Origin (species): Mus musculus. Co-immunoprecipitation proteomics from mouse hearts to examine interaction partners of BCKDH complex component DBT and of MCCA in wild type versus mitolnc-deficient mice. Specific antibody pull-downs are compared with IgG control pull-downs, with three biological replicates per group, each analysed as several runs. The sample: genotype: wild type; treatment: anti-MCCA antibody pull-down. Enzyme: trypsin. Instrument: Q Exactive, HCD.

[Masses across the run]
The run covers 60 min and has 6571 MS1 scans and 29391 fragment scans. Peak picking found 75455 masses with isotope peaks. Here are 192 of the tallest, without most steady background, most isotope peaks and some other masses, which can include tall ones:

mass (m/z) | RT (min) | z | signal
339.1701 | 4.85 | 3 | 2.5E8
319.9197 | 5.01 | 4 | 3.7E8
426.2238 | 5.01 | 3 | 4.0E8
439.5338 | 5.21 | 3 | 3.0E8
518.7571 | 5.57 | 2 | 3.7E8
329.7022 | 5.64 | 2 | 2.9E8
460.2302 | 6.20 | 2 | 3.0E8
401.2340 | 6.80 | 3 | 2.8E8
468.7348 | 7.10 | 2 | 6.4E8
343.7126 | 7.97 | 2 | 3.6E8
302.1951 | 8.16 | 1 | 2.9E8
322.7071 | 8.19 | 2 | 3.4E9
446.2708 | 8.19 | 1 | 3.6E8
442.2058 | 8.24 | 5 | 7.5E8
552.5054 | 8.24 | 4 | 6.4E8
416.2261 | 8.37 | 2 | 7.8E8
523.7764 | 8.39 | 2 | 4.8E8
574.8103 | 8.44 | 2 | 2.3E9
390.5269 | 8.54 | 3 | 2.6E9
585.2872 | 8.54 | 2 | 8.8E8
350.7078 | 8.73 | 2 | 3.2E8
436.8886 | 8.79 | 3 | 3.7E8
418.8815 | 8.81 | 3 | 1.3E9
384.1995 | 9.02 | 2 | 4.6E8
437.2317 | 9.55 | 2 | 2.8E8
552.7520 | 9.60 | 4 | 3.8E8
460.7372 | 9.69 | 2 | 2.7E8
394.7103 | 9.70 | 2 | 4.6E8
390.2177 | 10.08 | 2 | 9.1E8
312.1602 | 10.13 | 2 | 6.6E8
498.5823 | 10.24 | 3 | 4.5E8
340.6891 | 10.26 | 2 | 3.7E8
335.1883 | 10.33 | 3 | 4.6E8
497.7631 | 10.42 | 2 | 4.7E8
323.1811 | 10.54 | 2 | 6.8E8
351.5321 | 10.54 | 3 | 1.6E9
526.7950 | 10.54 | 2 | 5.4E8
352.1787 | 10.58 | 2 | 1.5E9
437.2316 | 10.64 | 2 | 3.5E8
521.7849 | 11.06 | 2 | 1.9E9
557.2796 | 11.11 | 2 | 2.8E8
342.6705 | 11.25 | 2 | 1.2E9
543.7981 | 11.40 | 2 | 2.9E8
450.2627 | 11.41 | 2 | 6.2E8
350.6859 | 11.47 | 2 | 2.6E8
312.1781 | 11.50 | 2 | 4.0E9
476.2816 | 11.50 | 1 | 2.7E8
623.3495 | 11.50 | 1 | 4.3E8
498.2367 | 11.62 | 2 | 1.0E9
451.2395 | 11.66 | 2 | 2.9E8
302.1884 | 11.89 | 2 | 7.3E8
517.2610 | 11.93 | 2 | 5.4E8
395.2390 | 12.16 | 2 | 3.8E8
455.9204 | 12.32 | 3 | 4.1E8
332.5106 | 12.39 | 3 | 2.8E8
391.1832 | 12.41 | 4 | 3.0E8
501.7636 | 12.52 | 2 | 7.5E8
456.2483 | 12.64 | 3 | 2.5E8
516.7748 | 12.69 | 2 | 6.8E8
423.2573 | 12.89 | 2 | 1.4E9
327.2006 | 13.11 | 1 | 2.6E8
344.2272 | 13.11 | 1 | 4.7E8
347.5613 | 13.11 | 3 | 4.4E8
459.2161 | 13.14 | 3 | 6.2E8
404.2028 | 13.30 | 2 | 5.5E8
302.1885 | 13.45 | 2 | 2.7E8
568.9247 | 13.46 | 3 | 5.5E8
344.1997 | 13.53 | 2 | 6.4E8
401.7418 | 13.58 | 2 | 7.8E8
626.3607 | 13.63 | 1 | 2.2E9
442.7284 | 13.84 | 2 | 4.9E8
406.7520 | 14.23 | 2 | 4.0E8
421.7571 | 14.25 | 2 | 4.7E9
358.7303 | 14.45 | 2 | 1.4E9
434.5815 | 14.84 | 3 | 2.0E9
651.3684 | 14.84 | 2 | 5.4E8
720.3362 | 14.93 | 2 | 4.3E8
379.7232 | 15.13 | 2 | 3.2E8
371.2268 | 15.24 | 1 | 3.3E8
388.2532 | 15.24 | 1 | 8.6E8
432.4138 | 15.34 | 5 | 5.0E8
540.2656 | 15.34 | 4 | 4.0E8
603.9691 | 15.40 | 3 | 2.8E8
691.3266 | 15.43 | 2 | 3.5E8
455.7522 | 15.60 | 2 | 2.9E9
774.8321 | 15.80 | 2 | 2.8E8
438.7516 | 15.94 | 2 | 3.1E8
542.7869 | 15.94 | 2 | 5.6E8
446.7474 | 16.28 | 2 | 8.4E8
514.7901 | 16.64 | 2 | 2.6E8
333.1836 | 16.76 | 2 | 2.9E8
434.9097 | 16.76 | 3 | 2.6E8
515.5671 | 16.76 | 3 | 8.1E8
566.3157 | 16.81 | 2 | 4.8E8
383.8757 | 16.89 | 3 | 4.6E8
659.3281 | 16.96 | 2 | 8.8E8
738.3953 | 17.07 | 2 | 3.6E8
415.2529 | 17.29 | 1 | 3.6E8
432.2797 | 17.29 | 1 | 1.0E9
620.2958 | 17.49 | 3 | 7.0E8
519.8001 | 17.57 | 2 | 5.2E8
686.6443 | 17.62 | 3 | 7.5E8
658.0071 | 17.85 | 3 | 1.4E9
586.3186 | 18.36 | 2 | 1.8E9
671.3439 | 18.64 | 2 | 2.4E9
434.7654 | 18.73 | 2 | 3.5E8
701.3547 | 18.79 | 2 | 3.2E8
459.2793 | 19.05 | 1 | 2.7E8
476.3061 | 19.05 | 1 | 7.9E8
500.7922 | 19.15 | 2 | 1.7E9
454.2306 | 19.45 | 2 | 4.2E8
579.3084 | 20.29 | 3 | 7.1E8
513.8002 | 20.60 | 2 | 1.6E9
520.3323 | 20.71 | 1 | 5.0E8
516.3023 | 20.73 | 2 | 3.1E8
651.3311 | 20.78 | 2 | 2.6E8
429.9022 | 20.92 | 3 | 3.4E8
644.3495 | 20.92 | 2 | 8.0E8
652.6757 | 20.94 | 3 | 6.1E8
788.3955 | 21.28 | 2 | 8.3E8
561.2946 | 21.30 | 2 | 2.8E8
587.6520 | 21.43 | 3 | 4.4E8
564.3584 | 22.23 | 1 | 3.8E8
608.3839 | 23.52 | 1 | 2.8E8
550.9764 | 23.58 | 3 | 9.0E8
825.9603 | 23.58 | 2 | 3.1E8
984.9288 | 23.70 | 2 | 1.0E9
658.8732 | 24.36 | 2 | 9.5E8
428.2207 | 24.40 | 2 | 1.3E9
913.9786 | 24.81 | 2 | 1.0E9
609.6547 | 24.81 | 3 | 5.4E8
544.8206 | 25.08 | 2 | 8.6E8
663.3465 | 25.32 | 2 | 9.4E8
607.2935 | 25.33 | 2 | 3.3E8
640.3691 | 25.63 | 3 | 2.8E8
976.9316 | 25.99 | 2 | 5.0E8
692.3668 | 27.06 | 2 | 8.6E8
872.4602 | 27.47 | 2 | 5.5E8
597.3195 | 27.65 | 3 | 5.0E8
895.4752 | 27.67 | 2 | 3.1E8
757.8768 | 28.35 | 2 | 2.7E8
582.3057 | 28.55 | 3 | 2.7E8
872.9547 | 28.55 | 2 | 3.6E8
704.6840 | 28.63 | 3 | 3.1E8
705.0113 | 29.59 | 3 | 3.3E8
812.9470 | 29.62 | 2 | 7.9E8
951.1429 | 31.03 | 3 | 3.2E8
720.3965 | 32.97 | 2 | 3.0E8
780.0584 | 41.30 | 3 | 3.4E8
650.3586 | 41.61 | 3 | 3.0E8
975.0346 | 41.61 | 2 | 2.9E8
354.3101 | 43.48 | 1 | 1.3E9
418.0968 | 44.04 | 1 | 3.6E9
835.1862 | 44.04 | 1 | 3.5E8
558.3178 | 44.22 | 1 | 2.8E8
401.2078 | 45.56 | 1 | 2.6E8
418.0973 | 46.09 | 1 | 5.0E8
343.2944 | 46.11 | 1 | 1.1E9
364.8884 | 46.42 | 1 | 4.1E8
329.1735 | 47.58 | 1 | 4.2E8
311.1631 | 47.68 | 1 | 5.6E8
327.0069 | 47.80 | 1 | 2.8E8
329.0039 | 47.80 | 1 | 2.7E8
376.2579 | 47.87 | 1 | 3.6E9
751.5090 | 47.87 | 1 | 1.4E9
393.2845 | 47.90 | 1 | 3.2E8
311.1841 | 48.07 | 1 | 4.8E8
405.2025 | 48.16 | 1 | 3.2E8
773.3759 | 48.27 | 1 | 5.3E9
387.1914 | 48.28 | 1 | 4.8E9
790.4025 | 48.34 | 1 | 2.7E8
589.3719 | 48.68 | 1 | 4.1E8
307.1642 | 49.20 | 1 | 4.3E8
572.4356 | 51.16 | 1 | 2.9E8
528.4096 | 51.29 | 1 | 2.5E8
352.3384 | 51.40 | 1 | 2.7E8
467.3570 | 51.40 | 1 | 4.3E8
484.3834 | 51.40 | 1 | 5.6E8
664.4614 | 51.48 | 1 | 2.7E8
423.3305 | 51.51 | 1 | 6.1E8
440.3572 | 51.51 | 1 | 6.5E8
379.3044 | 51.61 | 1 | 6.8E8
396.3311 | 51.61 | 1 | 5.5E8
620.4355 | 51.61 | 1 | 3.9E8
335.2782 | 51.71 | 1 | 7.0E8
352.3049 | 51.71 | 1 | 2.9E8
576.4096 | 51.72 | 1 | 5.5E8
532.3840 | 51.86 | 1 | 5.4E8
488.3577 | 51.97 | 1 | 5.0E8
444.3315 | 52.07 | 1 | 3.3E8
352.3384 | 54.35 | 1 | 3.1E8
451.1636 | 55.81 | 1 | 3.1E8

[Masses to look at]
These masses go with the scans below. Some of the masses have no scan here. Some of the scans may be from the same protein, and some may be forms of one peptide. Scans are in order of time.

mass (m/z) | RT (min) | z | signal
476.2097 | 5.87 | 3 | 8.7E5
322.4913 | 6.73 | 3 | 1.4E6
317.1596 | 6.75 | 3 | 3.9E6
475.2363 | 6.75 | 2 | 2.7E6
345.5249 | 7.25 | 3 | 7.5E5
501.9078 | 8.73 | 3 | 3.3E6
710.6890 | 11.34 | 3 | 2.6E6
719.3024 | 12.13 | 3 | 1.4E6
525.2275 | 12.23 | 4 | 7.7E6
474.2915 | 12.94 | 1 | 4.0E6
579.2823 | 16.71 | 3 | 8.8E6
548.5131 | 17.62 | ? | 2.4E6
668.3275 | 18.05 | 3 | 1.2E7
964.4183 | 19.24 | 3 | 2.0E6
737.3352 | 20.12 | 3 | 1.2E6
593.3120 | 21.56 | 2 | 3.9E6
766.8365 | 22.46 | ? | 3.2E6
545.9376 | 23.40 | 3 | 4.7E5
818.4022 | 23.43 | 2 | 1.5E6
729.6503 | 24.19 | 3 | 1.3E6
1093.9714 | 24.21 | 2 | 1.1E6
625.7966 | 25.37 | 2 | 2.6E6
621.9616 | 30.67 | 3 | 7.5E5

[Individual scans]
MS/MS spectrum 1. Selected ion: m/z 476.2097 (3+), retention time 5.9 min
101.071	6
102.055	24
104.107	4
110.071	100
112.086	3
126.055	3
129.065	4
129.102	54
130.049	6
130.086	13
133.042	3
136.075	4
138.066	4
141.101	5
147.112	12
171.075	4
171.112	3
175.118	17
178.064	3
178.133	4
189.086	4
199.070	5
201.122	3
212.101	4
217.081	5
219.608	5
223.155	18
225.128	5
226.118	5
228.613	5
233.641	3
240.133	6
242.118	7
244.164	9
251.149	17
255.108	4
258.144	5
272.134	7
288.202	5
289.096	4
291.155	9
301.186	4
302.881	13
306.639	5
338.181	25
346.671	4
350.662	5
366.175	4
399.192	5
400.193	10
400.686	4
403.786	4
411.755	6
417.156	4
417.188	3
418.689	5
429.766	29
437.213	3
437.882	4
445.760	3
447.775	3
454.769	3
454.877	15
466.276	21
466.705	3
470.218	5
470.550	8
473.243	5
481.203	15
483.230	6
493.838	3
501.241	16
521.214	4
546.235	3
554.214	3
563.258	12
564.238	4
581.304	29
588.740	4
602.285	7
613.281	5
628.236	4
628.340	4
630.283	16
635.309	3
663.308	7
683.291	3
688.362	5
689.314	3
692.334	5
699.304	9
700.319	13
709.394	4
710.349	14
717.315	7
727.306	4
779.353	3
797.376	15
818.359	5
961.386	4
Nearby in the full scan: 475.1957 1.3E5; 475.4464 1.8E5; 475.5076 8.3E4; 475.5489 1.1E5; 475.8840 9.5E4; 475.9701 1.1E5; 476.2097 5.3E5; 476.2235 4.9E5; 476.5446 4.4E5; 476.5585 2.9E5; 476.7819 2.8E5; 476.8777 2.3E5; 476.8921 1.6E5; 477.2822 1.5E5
Hits:
1. HLDDM[+15.9949]VHC[+57.0215]QQK 99%
Protein: Myocardial zonula adherens protein (Myzap, Q3UIJ9)
Fragment ions: y1 +K = 147.112, y4 +C[+57.0215]QQ = 563.258, y5 +H = 700.319, y5++ = 350.662, y6++ +V = 400.193, y9++ +DDM[+15.9949] = 588.740, b2 +HL = 251.149, b3 +D = 366.175, b4 +D = 481.203, b5 +M[+15.9949] = 628.236, b6 +V = 727.306, y1-H2O = 129.102, y1-NH3 = 130.086, y2-NH3 = 258.144, y4-NH3 = 546.235, y5-NH3 = 683.291, b5-CH4SO = 564.238, b6-CH4SO = 663.308, a2 = 223.155, a3 = 338.181, precursor-CH4SO+++ = 454.877, int C[+57.0215]QQ = 417.156, int HC[+57.0215]QQ = 554.214, imm Q = 101.071, imm H = 110.071, imm C(cam) = 133.042

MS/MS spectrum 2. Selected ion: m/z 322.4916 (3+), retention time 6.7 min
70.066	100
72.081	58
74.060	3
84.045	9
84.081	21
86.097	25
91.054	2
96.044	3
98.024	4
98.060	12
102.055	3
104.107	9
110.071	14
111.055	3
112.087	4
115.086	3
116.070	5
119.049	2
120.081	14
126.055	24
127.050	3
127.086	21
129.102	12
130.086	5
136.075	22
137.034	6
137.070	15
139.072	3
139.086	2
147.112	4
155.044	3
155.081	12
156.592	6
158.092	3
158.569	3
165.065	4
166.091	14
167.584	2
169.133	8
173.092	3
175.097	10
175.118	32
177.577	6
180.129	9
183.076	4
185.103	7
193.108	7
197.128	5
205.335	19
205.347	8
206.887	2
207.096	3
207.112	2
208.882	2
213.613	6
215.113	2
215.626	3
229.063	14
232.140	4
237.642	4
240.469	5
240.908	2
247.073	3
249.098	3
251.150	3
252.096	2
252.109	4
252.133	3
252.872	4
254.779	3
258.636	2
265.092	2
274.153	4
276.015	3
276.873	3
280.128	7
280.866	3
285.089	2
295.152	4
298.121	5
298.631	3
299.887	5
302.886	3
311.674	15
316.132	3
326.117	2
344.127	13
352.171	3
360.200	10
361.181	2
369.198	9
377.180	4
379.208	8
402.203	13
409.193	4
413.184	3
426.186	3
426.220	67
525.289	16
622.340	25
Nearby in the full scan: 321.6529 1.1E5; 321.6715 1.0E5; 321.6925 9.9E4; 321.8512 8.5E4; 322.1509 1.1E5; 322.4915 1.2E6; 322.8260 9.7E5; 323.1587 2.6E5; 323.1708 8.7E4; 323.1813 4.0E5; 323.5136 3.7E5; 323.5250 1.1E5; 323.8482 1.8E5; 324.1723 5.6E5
Hits:
1. [+42.0106]-M[+15.9949]GPPVGGHR 80%
Protein: Heterogeneous nuclear ribonucleoprotein L (Hnrnpl, Q8R081), if the peptide is right
Fragment ions: y1 +R = 175.118, y2++ +H = 156.592, y3 +G = 369.198, y3++ = 185.103, y4 +G = 426.220, y4++ = 213.613, y5 +V = 525.289, y6 +P = 622.340, y6++ = 311.674, y7++ +P = 360.200, y7+++ = 240.469, b2 +[+42.0106]-M[+15.9949]G = 247.073, b3 +P = 344.127, y1-NH3 = 158.092, y2-NH3 = 295.152, y3-NH3 = 352.171, y4-NH3 = 409.193, b2-CH4SO = 183.076, b2-H2O = 229.063, b3-CH4SO = 280.128, b3-H2O = 326.117, b4-CH4SO = 377.180, a3 = 316.132, int GP-CO = 127.086, int GP = 155.081, int PV-CO = 169.133, int PV = 197.128, int GGH = 252.109, int GPP = 252.133, imm P = 70.066, imm V = 72.081, imm H = 110.071, imm R-NH3 = 112.087

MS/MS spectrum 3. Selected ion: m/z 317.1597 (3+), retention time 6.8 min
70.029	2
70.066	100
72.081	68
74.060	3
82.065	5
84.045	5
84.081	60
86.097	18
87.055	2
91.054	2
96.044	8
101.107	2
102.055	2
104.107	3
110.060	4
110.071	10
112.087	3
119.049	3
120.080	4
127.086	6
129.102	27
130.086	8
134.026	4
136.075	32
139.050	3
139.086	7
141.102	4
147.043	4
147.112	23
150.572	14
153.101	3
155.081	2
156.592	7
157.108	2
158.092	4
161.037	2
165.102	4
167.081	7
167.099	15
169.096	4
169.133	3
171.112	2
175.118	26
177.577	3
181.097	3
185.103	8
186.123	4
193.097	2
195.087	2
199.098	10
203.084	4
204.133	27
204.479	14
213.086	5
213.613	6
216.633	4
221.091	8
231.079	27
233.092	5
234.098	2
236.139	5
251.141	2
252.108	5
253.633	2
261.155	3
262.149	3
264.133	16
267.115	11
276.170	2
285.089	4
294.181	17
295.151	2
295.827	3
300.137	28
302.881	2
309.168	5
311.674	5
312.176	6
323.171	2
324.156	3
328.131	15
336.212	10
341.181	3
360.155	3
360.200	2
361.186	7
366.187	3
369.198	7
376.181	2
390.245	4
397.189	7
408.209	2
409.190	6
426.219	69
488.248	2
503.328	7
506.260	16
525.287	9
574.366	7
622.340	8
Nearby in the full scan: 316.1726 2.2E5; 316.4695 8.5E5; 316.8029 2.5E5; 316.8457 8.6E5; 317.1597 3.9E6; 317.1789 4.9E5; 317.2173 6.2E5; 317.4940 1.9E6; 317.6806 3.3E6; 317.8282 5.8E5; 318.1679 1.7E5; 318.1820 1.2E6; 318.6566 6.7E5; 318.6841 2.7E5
Hits:
1. [+26.0157]-M[+15.9949]GPPVGGHR 85%
Protein: Heterogeneous nuclear ribonucleoprotein L (Hnrnpl, Q8R081)
Fragment ions: y1 +R = 175.118, y2 +H = 312.176, y2++ = 156.592, y3 +G = 369.198, y3++ = 185.103, y4 +G = 426.219, y4++ = 213.613, y5 +V = 525.287, y6 +P = 622.340, y6++ = 311.674, y7++ +P = 360.200, b2 +[+26.0157]-M[+15.9949]G = 231.079, b3 +P = 328.131, y1-H2O = 157.108, y1-NH3 = 158.092, y2-NH3 = 295.151, y4-H2O = 408.209, y4-NH3 = 409.190, b2-CH4SO = 167.081, b3-CH4SO = 264.133, b4-CH4SO = 361.186, a2 = 203.084, a3 = 300.137, precursor-CH4SO+++ = 295.827, int GP-CO = 127.086, int GP = 155.081, int GH = 195.087, int GGH = 252.108, int PPV = 294.181, imm P = 70.066, imm V = 72.081, imm H = 110.071, imm R-NH3 = 112.087

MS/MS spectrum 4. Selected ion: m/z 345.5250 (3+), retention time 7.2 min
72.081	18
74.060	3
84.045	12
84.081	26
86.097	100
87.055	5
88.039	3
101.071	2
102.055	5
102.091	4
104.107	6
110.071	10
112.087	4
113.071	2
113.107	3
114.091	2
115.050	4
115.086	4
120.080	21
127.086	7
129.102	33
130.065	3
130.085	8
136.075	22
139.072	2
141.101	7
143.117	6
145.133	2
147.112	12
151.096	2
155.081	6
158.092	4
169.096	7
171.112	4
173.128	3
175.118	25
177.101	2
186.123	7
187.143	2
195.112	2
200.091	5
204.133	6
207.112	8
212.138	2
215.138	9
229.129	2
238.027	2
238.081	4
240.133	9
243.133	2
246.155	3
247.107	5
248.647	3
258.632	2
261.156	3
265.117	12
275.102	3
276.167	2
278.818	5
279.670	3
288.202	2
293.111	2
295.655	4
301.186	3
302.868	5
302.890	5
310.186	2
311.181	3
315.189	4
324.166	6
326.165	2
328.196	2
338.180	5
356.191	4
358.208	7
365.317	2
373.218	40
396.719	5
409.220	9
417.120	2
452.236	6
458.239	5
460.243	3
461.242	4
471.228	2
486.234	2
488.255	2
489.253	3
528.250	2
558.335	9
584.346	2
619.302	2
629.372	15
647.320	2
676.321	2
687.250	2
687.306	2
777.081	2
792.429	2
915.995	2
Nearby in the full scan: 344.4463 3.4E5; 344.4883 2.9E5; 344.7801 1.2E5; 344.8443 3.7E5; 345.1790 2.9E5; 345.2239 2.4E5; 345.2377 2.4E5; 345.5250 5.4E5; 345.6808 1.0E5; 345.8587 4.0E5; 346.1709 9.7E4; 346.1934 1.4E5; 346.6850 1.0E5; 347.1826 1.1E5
Hits:
1. IEYAK[+57.0215]PTR 90%
Protein: Heterogeneous nuclear ribonucleoprotein L (Hnrnpl, Q8R081)
Fragment ions: y1 +R = 175.118, y2 +T = 276.167, y3 +P = 373.218, y4 +K[+57.0215] = 558.335, y4++ = 279.670, y5 +A = 629.372, y5++ = 315.189, y6 +Y = 792.429, y6++ = 396.719, y7++ +E = 461.242, b2 +IE = 243.133, y1-NH3 = 158.092, y3-NH3 = 356.191, y7-H2O++ = 452.236, a2 = 215.138, imm T = 74.060, imm E-H2O = 84.045, imm L/I = 86.097, imm E = 102.055, imm R-NH3 = 112.087, imm Y = 136.075

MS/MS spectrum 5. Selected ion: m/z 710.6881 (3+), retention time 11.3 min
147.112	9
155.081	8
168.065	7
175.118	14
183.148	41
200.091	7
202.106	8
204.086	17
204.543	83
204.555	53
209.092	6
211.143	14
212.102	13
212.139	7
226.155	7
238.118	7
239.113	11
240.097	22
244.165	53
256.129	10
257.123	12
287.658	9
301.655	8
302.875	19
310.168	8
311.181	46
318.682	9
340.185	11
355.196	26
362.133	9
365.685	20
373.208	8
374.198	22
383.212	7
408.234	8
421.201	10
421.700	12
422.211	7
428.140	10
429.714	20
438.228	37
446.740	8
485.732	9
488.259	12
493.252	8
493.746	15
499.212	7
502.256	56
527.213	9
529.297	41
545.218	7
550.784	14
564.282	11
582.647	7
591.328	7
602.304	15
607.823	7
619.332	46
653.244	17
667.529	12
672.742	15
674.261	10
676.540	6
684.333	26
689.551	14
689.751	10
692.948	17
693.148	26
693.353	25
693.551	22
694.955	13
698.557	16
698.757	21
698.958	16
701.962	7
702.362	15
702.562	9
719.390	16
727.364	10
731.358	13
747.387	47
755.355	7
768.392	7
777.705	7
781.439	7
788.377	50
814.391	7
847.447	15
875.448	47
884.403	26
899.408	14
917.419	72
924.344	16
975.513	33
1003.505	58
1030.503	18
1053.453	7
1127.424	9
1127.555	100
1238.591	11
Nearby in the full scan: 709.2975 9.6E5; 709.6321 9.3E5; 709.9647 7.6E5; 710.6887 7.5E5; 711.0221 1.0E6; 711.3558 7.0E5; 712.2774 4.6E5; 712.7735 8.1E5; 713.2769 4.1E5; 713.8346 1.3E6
Hits:
1. GPRPPNQQQPIEGSDGVEPK 99%
Protein: Y-box-binding protein 2 (Ybx2, Q9Z2C8)
Fragment ions: y1 +K = 147.112, y2 +P = 244.165, y3 +E = 373.208, y5 +GV = 529.297, y7 +SD = 731.358, y8 +G = 788.377, y9 +E = 917.419, y10 +I = 1030.503, y11 +P = 1127.555, y11++ = 564.282, b2 +GP = 155.081, b3 +R = 311.181, b4 +P = 408.234, b6 +PN = 619.332, b6++ = 310.168, b7 +Q = 747.387, b7++ = 374.198, b8 +Q = 875.448, b8++ = 438.228, b9 +Q = 1003.505, b9++ = 502.256, b10++ +P = 550.784, y2-H2O = 226.155, y3-H2O = 355.196, y9-H2O = 899.408, y12-NH3 = 1238.591, b5-NH3 = 488.259, b6-NH3 = 602.304, b6-NH3++ = 301.655, b7-NH3++ = 365.685, b8-NH3++ = 429.714, b9-H2O++ = 493.252, b9-NH3++ = 493.746, a7 = 719.390, a8 = 847.447, a9 = 975.513, int PI-CO = 183.148, int PI = 211.143, int PN = 212.102, int QQ = 257.123, int PIE = 340.185

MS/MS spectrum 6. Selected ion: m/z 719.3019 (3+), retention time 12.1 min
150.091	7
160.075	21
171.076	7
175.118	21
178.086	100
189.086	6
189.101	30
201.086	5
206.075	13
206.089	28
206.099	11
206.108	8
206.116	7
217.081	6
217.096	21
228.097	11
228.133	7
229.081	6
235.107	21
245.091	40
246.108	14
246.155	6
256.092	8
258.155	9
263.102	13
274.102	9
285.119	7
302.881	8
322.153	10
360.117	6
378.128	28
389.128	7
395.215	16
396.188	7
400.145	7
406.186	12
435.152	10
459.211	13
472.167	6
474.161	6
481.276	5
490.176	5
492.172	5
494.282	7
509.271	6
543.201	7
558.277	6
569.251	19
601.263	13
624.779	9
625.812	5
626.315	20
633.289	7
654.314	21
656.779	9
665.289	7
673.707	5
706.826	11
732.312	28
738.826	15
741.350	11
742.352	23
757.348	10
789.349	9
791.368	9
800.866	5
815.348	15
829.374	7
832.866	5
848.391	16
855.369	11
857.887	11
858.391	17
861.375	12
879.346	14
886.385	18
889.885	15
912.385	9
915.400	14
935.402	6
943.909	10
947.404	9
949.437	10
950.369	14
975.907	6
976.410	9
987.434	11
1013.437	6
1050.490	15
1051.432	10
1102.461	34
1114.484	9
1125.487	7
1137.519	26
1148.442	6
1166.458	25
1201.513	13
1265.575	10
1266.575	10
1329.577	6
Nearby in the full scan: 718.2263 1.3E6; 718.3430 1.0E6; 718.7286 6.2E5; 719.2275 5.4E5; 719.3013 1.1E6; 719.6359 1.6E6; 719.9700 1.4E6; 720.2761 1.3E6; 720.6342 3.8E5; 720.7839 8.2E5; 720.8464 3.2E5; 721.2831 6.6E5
Hits:
1. [+42.0106]-YGDGGSTFQSTTGHC[+57.0215]VHM[+15.9949]R 85%
Protein: Heterogeneous nuclear ribonucleoprotein H (Hnrnph1, O35737)
Fragment ions: y1 +R = 175.118, y2 +M[+15.9949] = 322.153, y3 +H = 459.211, y4 +V = 558.277, y6 +HC[+57.0215] = 855.369, y7 +G = 912.385, y8 +T = 1013.437, y9 +T = 1114.484, y10 +S = 1201.513, y10++ = 601.263, y11 +Q = 1329.577, y11++ = 665.289, y12++ +F = 738.826, y13++ +T = 789.349, y14++ +S = 832.866, y15++ +G = 861.375, y16++ +G = 889.885, y17++ +D = 947.404, y18++ +G = 975.907, b2 +[+42.0106]-YG = 263.102, b3 +D = 378.128, b4 +G = 435.152, b5 +G = 492.172, y2-CH4SO = 258.155, y3-CH4SO = 395.215, y4-CH4SO = 494.282, y5-CH4SO = 654.314, y6-CH4SO = 791.368, y7-CH4SO = 848.391, y8-CH4SO = 949.437, y9-CH4SO = 1050.490, y10-CH4SO = 1137.519, y11-CH4SO = 1265.575, y11-CH4SO++ = 633.289, y11-NH3++ = 656.779, y12-CH4SO++ = 706.826, y13-CH4SO++ = 757.348, y14-CH4SO++ = 800.866, y15-CH4SO++ = 829.374, y16-CH4SO++ = 857.887, y17-CH4SO++ = 915.400, y18-CH4SO++ = 943.909, b2-H2O = 245.091, b3-H2O = 360.117, b5-H2O = 474.161, a1 = 178.086, a2 = 235.107, int GST-H2O = 228.097, int GST = 246.108, y16-CH4SO++ isotope = 858.391, y18++ isotope = 976.410, y11-CH4SO isotope = 1266.575

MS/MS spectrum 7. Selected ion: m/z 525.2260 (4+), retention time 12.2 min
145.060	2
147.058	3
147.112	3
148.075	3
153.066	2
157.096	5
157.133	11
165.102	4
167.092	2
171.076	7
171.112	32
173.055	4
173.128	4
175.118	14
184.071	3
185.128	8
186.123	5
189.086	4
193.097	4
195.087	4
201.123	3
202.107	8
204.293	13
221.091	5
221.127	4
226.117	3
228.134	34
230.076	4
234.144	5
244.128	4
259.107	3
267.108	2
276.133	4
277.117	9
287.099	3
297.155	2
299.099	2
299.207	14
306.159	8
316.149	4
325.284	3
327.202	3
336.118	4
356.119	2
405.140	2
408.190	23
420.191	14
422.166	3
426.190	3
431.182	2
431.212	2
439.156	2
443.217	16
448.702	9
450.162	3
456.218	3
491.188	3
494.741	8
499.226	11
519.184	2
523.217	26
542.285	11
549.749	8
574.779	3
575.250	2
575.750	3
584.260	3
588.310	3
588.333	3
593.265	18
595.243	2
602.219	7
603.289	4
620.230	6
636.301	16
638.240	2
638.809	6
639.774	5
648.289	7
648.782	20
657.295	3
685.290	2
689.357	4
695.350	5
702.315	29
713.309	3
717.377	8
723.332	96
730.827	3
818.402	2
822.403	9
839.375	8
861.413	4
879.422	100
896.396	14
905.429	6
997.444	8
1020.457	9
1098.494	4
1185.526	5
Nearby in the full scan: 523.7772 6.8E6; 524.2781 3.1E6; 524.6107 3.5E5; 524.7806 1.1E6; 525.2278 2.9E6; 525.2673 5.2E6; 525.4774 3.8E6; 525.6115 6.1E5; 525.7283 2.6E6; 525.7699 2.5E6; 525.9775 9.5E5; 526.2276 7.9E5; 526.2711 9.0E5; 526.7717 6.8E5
Hits:
1. YGDGGSTFQSTTGHC[+57.0215]VHMR 99%
Protein: Heterogeneous nuclear ribonucleoprotein H (Hnrnph1, O35737)
Fragment ions: y1 +R = 175.118, y2 +M = 306.159, y3 +H = 443.217, y4 +V = 542.285, y5 +C[+57.0215] = 702.315, y6 +H = 839.375, y6++ = 420.191, y7 +G = 896.396, y7++ = 448.702, y8 +T = 997.444, y8++ = 499.226, y9 +T = 1098.494, y9++ = 549.749, y10 +S = 1185.526, y10++ = 593.265, y11++ +Q = 657.295, y12++ +F = 730.827, b2 +YG = 221.091, b3 +D = 336.118, b5 +GG = 450.162, b7 +ST = 638.240, y3-NH3 = 426.190, y5-NH3 = 685.290, y10-H2O++ = 584.260, y11-H2O++ = 648.289, y11-NH3++ = 648.782, b6-H2O = 519.184, b7-H2O = 620.230, a2 = 193.097, a5 = 422.166, int GDG = 230.076, int GDGG = 287.099

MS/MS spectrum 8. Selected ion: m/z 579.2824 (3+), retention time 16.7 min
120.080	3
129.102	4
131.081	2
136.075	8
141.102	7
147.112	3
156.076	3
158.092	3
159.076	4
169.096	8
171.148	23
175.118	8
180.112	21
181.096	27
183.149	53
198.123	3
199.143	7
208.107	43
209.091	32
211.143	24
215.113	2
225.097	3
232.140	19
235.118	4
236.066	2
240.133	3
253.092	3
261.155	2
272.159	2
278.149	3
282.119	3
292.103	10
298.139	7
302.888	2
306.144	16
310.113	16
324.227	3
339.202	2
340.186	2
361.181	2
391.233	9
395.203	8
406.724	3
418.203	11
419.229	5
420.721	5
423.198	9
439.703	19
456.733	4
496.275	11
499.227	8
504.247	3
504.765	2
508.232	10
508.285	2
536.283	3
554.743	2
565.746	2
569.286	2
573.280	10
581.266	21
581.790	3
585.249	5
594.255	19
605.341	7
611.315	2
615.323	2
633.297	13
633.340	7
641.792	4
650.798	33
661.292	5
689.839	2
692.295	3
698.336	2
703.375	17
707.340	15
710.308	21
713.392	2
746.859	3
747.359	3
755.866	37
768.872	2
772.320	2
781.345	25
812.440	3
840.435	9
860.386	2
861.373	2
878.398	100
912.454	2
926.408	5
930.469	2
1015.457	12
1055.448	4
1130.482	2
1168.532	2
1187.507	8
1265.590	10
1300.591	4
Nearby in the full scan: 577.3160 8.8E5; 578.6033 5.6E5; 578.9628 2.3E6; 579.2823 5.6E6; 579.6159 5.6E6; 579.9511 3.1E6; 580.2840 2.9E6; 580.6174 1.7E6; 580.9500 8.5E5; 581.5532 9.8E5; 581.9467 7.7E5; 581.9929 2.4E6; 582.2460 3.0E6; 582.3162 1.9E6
Hits:
1. QPPLLGDHPAEYGEGR 99%
Protein: a variant or close relative of Heterogeneous nuclear ribonucleoprotein L (Hnrnpl, Q8R081)
Fragment ions: y1 +R = 175.118, y2 +G = 232.140, y3 +E = 361.181, y3++ = 181.096, y4 +G = 418.203, y5 +Y = 581.266, y6 +E = 710.308, y7 +A = 781.345, y8 +P = 878.398, y8++ = 439.703, y9 +H = 1015.457, y9++ = 508.232, y10 +D = 1130.482, y10++ = 565.746, y11 +G = 1187.507, y11++ = 594.255, y12 +L = 1300.591, y12++ = 650.798, y13++ +L = 707.340, y14++ +P = 755.866, y14+++ = 504.247, y1-NH3 = 158.092, y2-NH3 = 215.113, y6-H2O = 692.295, y8-H2O = 860.386, y8-NH3 = 861.373, y9-H2O++ = 499.227, y11-H2O++ = 585.249, y12-H2O++ = 641.792, y13-H2O++ = 698.336, y14-H2O++ = 746.859, y14-NH3++ = 747.359, b2-H2O = 208.107, b2-NH3 = 209.091, b3-NH3 = 306.144, b4-NH3 = 419.229, b7-H2O = 703.375, b8-H2O = 840.435, b8-H2O++ = 420.721, b10-H2O++ = 504.765, b11-H2O++ = 569.286, a2 = 198.123, precursor-H2O+++ = 573.280, int PA-CO = 141.102, int PA = 169.096, int PL-CO = 183.149, int PL = 211.143, int DH-CO = 225.097, int HP = 235.118, int DH = 253.092, int PAE = 298.139, int GDH = 310.113, int PLL = 324.227, int LGDH = 423.198, int PLLGD = 496.275, imm Y = 136.075

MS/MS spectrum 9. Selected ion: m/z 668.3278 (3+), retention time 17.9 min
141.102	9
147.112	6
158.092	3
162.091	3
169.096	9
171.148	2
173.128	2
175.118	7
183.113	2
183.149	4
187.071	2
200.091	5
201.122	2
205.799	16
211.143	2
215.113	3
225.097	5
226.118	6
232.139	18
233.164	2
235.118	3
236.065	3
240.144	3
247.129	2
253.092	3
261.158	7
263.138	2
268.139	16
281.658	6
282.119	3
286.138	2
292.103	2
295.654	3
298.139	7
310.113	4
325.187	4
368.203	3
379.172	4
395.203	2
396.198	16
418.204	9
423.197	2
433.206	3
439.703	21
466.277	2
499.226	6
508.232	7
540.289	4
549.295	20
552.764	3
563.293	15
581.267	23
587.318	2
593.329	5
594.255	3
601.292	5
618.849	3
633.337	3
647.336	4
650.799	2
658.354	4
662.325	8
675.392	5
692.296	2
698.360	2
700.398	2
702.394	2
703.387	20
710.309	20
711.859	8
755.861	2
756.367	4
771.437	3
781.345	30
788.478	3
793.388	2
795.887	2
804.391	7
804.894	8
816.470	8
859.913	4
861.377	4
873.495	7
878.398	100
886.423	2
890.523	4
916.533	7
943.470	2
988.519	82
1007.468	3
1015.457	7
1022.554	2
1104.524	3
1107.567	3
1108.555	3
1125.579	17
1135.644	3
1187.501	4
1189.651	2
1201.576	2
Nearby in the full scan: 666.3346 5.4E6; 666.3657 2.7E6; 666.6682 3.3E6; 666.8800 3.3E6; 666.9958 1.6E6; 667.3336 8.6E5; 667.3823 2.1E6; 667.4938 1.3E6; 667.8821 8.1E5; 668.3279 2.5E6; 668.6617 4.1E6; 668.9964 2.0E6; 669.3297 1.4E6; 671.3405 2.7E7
Against scan 8, this peptide measures about 267.14 Da heavier. Shared peaks include that scan's y8, y8++, y9, y9++, y11, y11++, y12++ and y14++.
Hits:
1. [-17.0265]-QRQPPLLGDHPAEYGEGR 99%
Protein: a variant or close relative of Heterogeneous nuclear ribonucleoprotein L (Hnrnpl, Q8R081)
Fragment ions: y1 +R = 175.118, y2 +G = 232.139, y4 +GE = 418.204, y5 +Y = 581.267, y6 +E = 710.309, y7 +A = 781.345, y8 +P = 878.398, y8++ = 439.703, y9 +H = 1015.457, y9++ = 508.232, y11 +GD = 1187.501, y11++ = 594.255, y12++ +L = 650.799, y14++ +PL = 755.861, y15++ +P = 804.391, b2 +[-17.0265]-QR = 268.139, b3 +Q = 396.198, b4++ +P = 247.129, b5++ +P = 295.654, b6 +L = 703.387, b7 +L = 816.470, b8 +G = 873.495, b9 +D = 988.519, b10 +H = 1125.579, b10++ = 563.293, b12++ +PA = 647.336, b13++ +E = 711.859, b14++ +Y = 793.388, b16++ +GE = 886.423, y1-NH3 = 158.092, y2-NH3 = 215.113, y6-H2O = 692.296, y8-NH3 = 861.377, y9-H2O++ = 499.226, y16-NH3++ = 859.913, b3-NH3 = 379.172, b10-H2O = 1107.567, b10-NH3 = 1108.555, a2 = 240.144, a3 = 368.203, a6 = 675.392, a7 = 788.478, precursor-H2O+++ = 662.325, int PA-CO = 141.102, int PA = 169.096, int PL-CO = 183.149, int GE = 187.071, int PL = 211.143, int DH-CO = 225.097, int QP = 226.118, int HP = 235.118, int DH = 253.092, int LGD = 286.138, int PAE = 298.139, int GDH = 310.113, int LGDH = 423.197, int PPLLGD = 593.329, int PLLGDH = 633.337, y14++ isotope = 756.367, y15++ isotope = 804.894

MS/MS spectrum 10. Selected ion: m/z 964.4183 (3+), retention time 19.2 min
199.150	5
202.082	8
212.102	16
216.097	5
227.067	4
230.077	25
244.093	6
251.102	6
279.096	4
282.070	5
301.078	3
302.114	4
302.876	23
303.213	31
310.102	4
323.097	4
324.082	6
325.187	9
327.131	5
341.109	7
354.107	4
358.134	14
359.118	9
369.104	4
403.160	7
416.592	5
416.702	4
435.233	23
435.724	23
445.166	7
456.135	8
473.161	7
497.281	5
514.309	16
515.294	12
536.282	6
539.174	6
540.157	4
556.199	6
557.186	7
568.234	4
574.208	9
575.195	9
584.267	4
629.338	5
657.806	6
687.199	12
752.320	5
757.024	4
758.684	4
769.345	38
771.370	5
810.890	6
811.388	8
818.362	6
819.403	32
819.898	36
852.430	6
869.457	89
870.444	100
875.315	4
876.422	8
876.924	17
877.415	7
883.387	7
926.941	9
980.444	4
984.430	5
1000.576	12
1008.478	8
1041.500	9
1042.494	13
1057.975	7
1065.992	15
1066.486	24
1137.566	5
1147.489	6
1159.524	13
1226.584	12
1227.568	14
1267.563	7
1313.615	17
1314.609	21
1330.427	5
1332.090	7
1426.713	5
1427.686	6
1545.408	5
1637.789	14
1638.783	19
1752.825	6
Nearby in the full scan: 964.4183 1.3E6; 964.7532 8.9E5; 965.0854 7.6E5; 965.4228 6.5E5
Hits:
1. NDQDTWDYTNPNLSGQGDPGSN[+0.9840]PNKR 55%
2. NDQDTWDYTNPNLSGQGDPGSNPN[+0.9840]KR 40%
Same sequence; the site is what is uncertain.
Protein: Heterogeneous nuclear ribonucleoprotein L (Hnrnpl, Q8R081)
Fragment ions, assuming the first: y2 +KR = 303.213, y4 +PN = 514.309, y5 +N[+0.9840] = 629.338, y8 +PGS = 870.444, y8++ = 435.724, y10 +GD = 1042.494, y12 +GQ = 1227.568, y13 +S = 1314.609, y13++ = 657.806, y14 +L = 1427.686, y15++ +N = 771.370, y16 +P = 1638.783, y16++ = 819.898, y17 +N = 1752.825, y17++ = 876.924, y20++ +DYT = 1066.486, y21++ +W = 1159.524, y23++ +DT = 1267.563, b2 +ND = 230.077, b3 +Q = 358.134, b4 +D = 473.161, b5 +T = 574.208, b7 +WD = 875.315, y4-NH3 = 497.281, y8-H2O = 852.430, y16-H2O++ = 810.890, y16-NH3++ = 811.388, y20-NH3++ = 1057.975, b3-NH3 = 341.109, b4-NH3 = 456.135, b5-H2O = 556.199, b5-NH3 = 557.186, a2 = 202.082, a4 = 445.166, int NP = 212.102, int TN = 216.097, int DQ = 244.093, int DY-CO = 251.102, int DY = 279.096, int WD = 302.114, int PNL = 325.187, int N[+0.9840]PN = 327.131, int DQD = 359.118, int DTW = 403.160, int PGSN[+0.9840]PN = 568.234

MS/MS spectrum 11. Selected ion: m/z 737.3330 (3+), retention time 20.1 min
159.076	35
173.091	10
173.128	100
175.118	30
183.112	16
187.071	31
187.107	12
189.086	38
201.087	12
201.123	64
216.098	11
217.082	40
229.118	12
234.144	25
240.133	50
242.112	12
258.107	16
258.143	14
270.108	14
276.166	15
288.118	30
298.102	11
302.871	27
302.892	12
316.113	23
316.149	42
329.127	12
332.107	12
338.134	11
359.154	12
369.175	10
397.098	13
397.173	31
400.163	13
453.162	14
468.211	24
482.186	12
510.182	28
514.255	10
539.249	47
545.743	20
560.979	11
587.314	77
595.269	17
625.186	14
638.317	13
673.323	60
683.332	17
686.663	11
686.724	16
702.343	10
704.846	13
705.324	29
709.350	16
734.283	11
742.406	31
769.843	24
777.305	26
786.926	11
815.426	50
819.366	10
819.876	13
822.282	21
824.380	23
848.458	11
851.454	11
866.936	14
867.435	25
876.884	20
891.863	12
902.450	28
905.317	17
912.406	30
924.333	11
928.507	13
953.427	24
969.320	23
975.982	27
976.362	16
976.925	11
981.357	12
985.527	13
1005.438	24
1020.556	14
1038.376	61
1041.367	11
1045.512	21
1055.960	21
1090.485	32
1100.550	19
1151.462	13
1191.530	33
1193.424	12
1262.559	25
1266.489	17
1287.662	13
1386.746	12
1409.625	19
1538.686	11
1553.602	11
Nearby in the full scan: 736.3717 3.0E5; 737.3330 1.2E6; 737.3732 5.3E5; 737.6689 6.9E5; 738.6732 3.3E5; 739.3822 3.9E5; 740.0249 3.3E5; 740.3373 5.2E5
Hits: no reliable match

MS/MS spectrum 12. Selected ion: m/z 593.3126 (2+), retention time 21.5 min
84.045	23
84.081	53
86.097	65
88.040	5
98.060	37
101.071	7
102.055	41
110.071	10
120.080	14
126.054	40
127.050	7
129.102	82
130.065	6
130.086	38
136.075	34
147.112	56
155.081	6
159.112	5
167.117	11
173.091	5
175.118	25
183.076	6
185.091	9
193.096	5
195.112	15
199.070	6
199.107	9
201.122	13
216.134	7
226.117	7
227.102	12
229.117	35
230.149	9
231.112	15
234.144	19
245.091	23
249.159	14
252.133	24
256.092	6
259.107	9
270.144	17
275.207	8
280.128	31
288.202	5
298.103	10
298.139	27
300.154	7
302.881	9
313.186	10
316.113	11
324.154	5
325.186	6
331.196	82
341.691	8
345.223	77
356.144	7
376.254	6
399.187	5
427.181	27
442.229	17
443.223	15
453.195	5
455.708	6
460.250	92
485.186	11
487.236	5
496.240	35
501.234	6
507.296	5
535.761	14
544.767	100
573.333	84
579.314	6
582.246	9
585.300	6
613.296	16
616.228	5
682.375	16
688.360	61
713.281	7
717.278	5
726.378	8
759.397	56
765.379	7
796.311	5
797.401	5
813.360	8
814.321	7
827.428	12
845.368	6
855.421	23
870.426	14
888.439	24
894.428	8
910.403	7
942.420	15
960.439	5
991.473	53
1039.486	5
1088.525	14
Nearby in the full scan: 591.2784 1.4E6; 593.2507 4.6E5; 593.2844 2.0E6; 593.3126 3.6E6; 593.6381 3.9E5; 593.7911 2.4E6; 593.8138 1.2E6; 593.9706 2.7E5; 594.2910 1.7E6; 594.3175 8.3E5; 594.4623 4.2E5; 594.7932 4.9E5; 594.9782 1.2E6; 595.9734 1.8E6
Hits: not identified

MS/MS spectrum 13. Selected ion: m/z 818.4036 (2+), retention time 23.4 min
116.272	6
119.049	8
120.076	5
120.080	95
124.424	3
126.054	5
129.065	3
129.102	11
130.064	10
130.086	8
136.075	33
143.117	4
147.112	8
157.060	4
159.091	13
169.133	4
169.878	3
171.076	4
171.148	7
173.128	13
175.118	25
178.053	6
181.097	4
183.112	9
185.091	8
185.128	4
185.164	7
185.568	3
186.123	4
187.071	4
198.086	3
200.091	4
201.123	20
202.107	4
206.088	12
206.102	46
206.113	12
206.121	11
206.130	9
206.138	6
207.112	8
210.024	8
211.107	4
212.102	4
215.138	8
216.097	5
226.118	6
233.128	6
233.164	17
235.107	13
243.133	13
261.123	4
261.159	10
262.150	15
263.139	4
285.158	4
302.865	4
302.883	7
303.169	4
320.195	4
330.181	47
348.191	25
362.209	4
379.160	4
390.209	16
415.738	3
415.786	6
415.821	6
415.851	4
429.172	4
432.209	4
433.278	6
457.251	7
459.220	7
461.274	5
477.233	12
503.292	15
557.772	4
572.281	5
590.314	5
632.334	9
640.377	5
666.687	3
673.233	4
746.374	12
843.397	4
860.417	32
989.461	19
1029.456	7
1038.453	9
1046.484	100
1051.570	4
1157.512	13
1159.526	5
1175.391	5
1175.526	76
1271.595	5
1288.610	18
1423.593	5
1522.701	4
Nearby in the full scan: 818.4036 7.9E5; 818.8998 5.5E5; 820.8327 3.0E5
Hits:
1. ISFLEGENNELQSR 99%
Protein: Myocardial zonula adherens protein (Myzap, Q3UIJ9)
Fragment ions: y1 +R = 175.118, y2 +S = 262.150, y3 +Q = 390.209, y4 +L = 503.292, y5 +E = 632.334, y6 +N = 746.374, y7 +N = 860.417, y8 +E = 989.461, y9 +G = 1046.484, y10 +E = 1175.526, y11 +L = 1288.610, y13 +SF = 1522.701, b2 +IS = 201.123, b3 +F = 348.191, b4 +L = 461.274, b5 +E = 590.314, y7-NH3 = 843.397, y9-NH3 = 1029.456, y10-H2O = 1157.512, b2-H2O = 183.112, b3-H2O = 330.181, a2 = 173.128, a3 = 320.195, a4 = 433.278, int EG = 187.071, int QS-H2O = 198.086, int SF-CO = 207.112, int LE-CO = 215.138, int QS = 216.097, int FL-CO = 233.164, int SF = 235.107, int LE = 243.133, int FL = 261.159, int SFLE = 477.233, imm F = 120.080

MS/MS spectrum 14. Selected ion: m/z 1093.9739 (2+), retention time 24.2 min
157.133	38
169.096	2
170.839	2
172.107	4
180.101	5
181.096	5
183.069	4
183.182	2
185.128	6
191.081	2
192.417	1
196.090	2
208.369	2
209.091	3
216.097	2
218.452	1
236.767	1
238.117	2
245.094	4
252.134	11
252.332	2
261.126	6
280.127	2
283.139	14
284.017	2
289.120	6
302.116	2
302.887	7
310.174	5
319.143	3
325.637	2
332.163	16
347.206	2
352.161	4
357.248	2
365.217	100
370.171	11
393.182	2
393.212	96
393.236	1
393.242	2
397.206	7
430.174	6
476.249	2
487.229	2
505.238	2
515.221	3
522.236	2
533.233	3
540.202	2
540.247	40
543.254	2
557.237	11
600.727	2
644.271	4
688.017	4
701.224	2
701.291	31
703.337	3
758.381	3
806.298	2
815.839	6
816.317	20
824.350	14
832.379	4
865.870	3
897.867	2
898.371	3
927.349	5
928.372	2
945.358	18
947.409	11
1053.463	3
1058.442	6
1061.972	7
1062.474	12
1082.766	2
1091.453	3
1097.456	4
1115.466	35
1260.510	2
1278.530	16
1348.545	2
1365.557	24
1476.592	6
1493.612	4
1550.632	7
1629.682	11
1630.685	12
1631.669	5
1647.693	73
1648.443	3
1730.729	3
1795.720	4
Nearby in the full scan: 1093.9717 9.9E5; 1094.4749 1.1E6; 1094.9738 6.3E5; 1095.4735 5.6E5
Hits:
1. [-17.0265]-QPAIM[+15.9949]PGQSYGLEDGSC[+57.0215]SYK 99%
Protein: Heterogeneous nuclear ribonucleoprotein L (Hnrnpl, Q8R081)
Fragment ions: y2 +YK = 310.174, y3 +S = 397.206, y4 +C[+57.0215] = 557.237, y5 +S = 644.271, y6 +G = 701.291, y7 +D = 816.317, y8 +E = 945.358, y9 +L = 1058.442, y10 +G = 1115.466, y11 +Y = 1278.530, y12 +S = 1365.557, y13 +Q = 1493.612, y14 +G = 1550.632, y15 +P = 1647.693, y15++ = 824.350, y16++ +M[+15.9949] = 897.867, b2 +[-17.0265]-QP = 209.091, b3 +A = 280.127, b4 +I = 393.212, b5 +M[+15.9949] = 540.247, b16 = 1630.685, y8-H2O = 927.349, y10-H2O = 1097.456, y11-H2O = 1260.510, y13-NH3 = 1476.592, y15-H2O = 1629.682, y15-NH3++ = 815.839, y16-CH4SO = 1730.729, y16-CH4SO++ = 865.870, b2-H2O = 191.081, b5-CH4SO = 476.249, b5-H2O = 522.236, b8-CH4SO = 758.381, a2 = 181.096, a3 = 252.134, a4 = 365.217, precursor-CH4SO++ = 1061.972, int AI-CO = 157.133, int PA = 169.096, int AI = 185.128, int QS = 216.097, int M[+15.9949]P = 245.094, int IM[+15.9949] = 261.126, int PGQ = 283.139, int M[+15.9949]PG = 302.116, int AIM[+15.9949] = 332.163, int PGQS = 370.171, int M[+15.9949]PGQ = 430.174, int PGQSY = 533.233, y16++ isotope = 898.371, precursor-CH4SO++ isotope = 1062.474

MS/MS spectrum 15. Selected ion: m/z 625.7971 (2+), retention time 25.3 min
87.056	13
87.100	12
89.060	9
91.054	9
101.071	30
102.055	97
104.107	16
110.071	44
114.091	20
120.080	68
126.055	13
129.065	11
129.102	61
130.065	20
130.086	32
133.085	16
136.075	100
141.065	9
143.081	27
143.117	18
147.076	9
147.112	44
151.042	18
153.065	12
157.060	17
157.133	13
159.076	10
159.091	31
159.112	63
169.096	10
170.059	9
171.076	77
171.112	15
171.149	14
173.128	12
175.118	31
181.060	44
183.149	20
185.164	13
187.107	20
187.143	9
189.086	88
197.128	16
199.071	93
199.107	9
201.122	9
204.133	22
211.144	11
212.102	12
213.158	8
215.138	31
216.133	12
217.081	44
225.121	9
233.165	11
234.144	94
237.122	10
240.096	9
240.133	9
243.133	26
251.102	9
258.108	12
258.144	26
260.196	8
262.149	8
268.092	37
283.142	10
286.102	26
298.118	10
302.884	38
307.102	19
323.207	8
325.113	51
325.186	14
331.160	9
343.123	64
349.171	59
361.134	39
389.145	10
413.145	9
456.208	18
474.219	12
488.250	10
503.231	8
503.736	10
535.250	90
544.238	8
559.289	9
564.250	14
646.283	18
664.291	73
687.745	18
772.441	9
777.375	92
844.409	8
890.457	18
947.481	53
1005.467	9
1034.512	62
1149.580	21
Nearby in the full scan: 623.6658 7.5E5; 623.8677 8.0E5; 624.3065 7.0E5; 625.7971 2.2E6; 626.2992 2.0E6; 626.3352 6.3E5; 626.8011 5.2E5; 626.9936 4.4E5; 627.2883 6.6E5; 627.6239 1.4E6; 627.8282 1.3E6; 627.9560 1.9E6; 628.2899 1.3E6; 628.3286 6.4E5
Hits:
1. [+42.0106]-SSSGLLEWDSK 90%
Protein: Heterogeneous nuclear ribonucleoprotein L (Hnrnpl, Q8R081)
Fragment ions: y1 +K = 147.112, y2 +S = 234.144, y3 +D = 349.171, y4 +W = 535.250, y5 +E = 664.291, y6 +L = 777.375, y7 +L = 890.457, y8 +G = 947.481, y9 +S = 1034.512, b2 +[+42.0106]-SS = 217.081, b4 +SG = 361.134, b5 +L = 474.219, y1-H2O = 129.102, y1-NH3 = 130.086, y2-H2O = 216.133, y3-H2O = 331.160, y5-H2O = 646.283, b2-H2O = 199.071, b3-H2O = 286.102, b4-H2O = 343.123, b5-H2O = 456.208, a1 = 102.055, a2 = 189.086, int GL-CO = 143.117, int GL = 171.112, int LE-CO = 215.138, int LE-H2O = 225.121, int SGL-H2O = 240.133, int LE = 243.133, int SGL = 258.144, int WDS = 389.145, int LEWD = 544.238, imm W = 159.091

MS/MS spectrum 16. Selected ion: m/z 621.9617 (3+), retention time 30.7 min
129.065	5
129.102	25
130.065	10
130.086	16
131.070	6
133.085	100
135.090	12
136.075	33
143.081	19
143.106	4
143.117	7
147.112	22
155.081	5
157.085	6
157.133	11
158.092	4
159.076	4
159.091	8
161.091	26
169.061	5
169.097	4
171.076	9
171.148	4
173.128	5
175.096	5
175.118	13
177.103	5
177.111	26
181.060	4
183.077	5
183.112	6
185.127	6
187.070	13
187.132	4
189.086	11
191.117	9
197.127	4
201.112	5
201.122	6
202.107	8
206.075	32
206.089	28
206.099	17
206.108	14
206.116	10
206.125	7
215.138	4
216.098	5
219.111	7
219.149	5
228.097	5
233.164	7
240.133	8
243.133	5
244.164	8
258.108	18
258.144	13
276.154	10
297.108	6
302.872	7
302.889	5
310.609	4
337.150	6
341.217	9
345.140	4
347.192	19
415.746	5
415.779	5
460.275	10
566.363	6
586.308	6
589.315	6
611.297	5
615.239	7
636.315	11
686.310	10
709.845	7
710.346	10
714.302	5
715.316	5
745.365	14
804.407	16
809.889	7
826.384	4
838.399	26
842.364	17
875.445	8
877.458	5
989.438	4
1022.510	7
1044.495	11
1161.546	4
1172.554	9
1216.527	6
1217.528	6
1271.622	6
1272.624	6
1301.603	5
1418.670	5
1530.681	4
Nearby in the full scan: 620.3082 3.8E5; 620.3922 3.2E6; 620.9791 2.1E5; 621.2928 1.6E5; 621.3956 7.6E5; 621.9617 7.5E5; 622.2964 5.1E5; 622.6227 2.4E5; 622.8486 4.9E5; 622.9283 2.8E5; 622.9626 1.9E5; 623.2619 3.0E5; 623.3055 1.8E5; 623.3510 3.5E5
Hits: none found

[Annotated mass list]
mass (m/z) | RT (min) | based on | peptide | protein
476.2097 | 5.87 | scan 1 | HLDDM[+15.9949]VHC[+57.0215]QQK | Myzap
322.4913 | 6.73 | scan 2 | [+42.0106]-M[+15.9949]GPPVGGHR (uncertain) | Hnrnpl, if the peptide is right
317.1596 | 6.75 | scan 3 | [+26.0157]-M[+15.9949]GPPVGGHR | Hnrnpl
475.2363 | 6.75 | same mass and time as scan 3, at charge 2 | [+26.0157]-M[+15.9949]GPPVGGHR | Hnrnpl
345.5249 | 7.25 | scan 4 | IEYAK[+57.0215]PTR | Hnrnpl
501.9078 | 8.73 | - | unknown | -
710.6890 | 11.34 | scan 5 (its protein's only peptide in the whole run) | GPRPPNQQQPIEGSDGVEPK | Ybx2 (rests on one peptide)
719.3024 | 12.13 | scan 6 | [+42.0106]-YGDGGSTFQSTTGHC[+57.0215]VHM[+15.9949]R | Hnrnph1
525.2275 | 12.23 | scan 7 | YGDGGSTFQSTTGHC[+57.0215]VHMR | Hnrnph1
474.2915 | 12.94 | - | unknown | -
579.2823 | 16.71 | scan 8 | QPPLLGDHPAEYGEGR | a variant or close relative of Hnrnpl
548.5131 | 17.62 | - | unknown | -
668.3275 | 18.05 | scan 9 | [-17.0265]-QRQPPLLGDHPAEYGEGR | a variant or close relative of Hnrnpl
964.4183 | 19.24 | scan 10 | NDQDTWDYTNPNLSGQGDPGSN[+0.9840]PNKR (site uncertain) | Hnrnpl
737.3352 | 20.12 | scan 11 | unknown | -
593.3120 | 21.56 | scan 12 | unknown | -
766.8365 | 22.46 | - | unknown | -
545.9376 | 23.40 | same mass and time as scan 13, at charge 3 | ISFLEGENNELQSR | Myzap
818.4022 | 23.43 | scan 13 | ISFLEGENNELQSR | Myzap
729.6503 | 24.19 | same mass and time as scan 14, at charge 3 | [-17.0265]-QPAIM[+15.9949]PGQSYGLEDGSC[+57.0215]SYK | Hnrnpl
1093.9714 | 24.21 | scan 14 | [-17.0265]-QPAIM[+15.9949]PGQSYGLEDGSC[+57.0215]SYK | Hnrnpl
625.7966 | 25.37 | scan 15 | [+42.0106]-SSSGLLEWDSK | Hnrnpl
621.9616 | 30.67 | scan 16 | unknown | -

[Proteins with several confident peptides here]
- Scans 1 and 13: 2 peptides of Myocardial zonula adherens protein (Myzap, Q3UIJ9). These scans cover residues 355-365 and 395-408 of its 466 residues.
- Scans 3, 4, 8, 9, 10, 14 and 15: 7 peptides of Heterogeneous nuclear ribonucleoprotein L (Hnrnpl, Q8R081) or of its close relatives. Scan 2 may belong here too.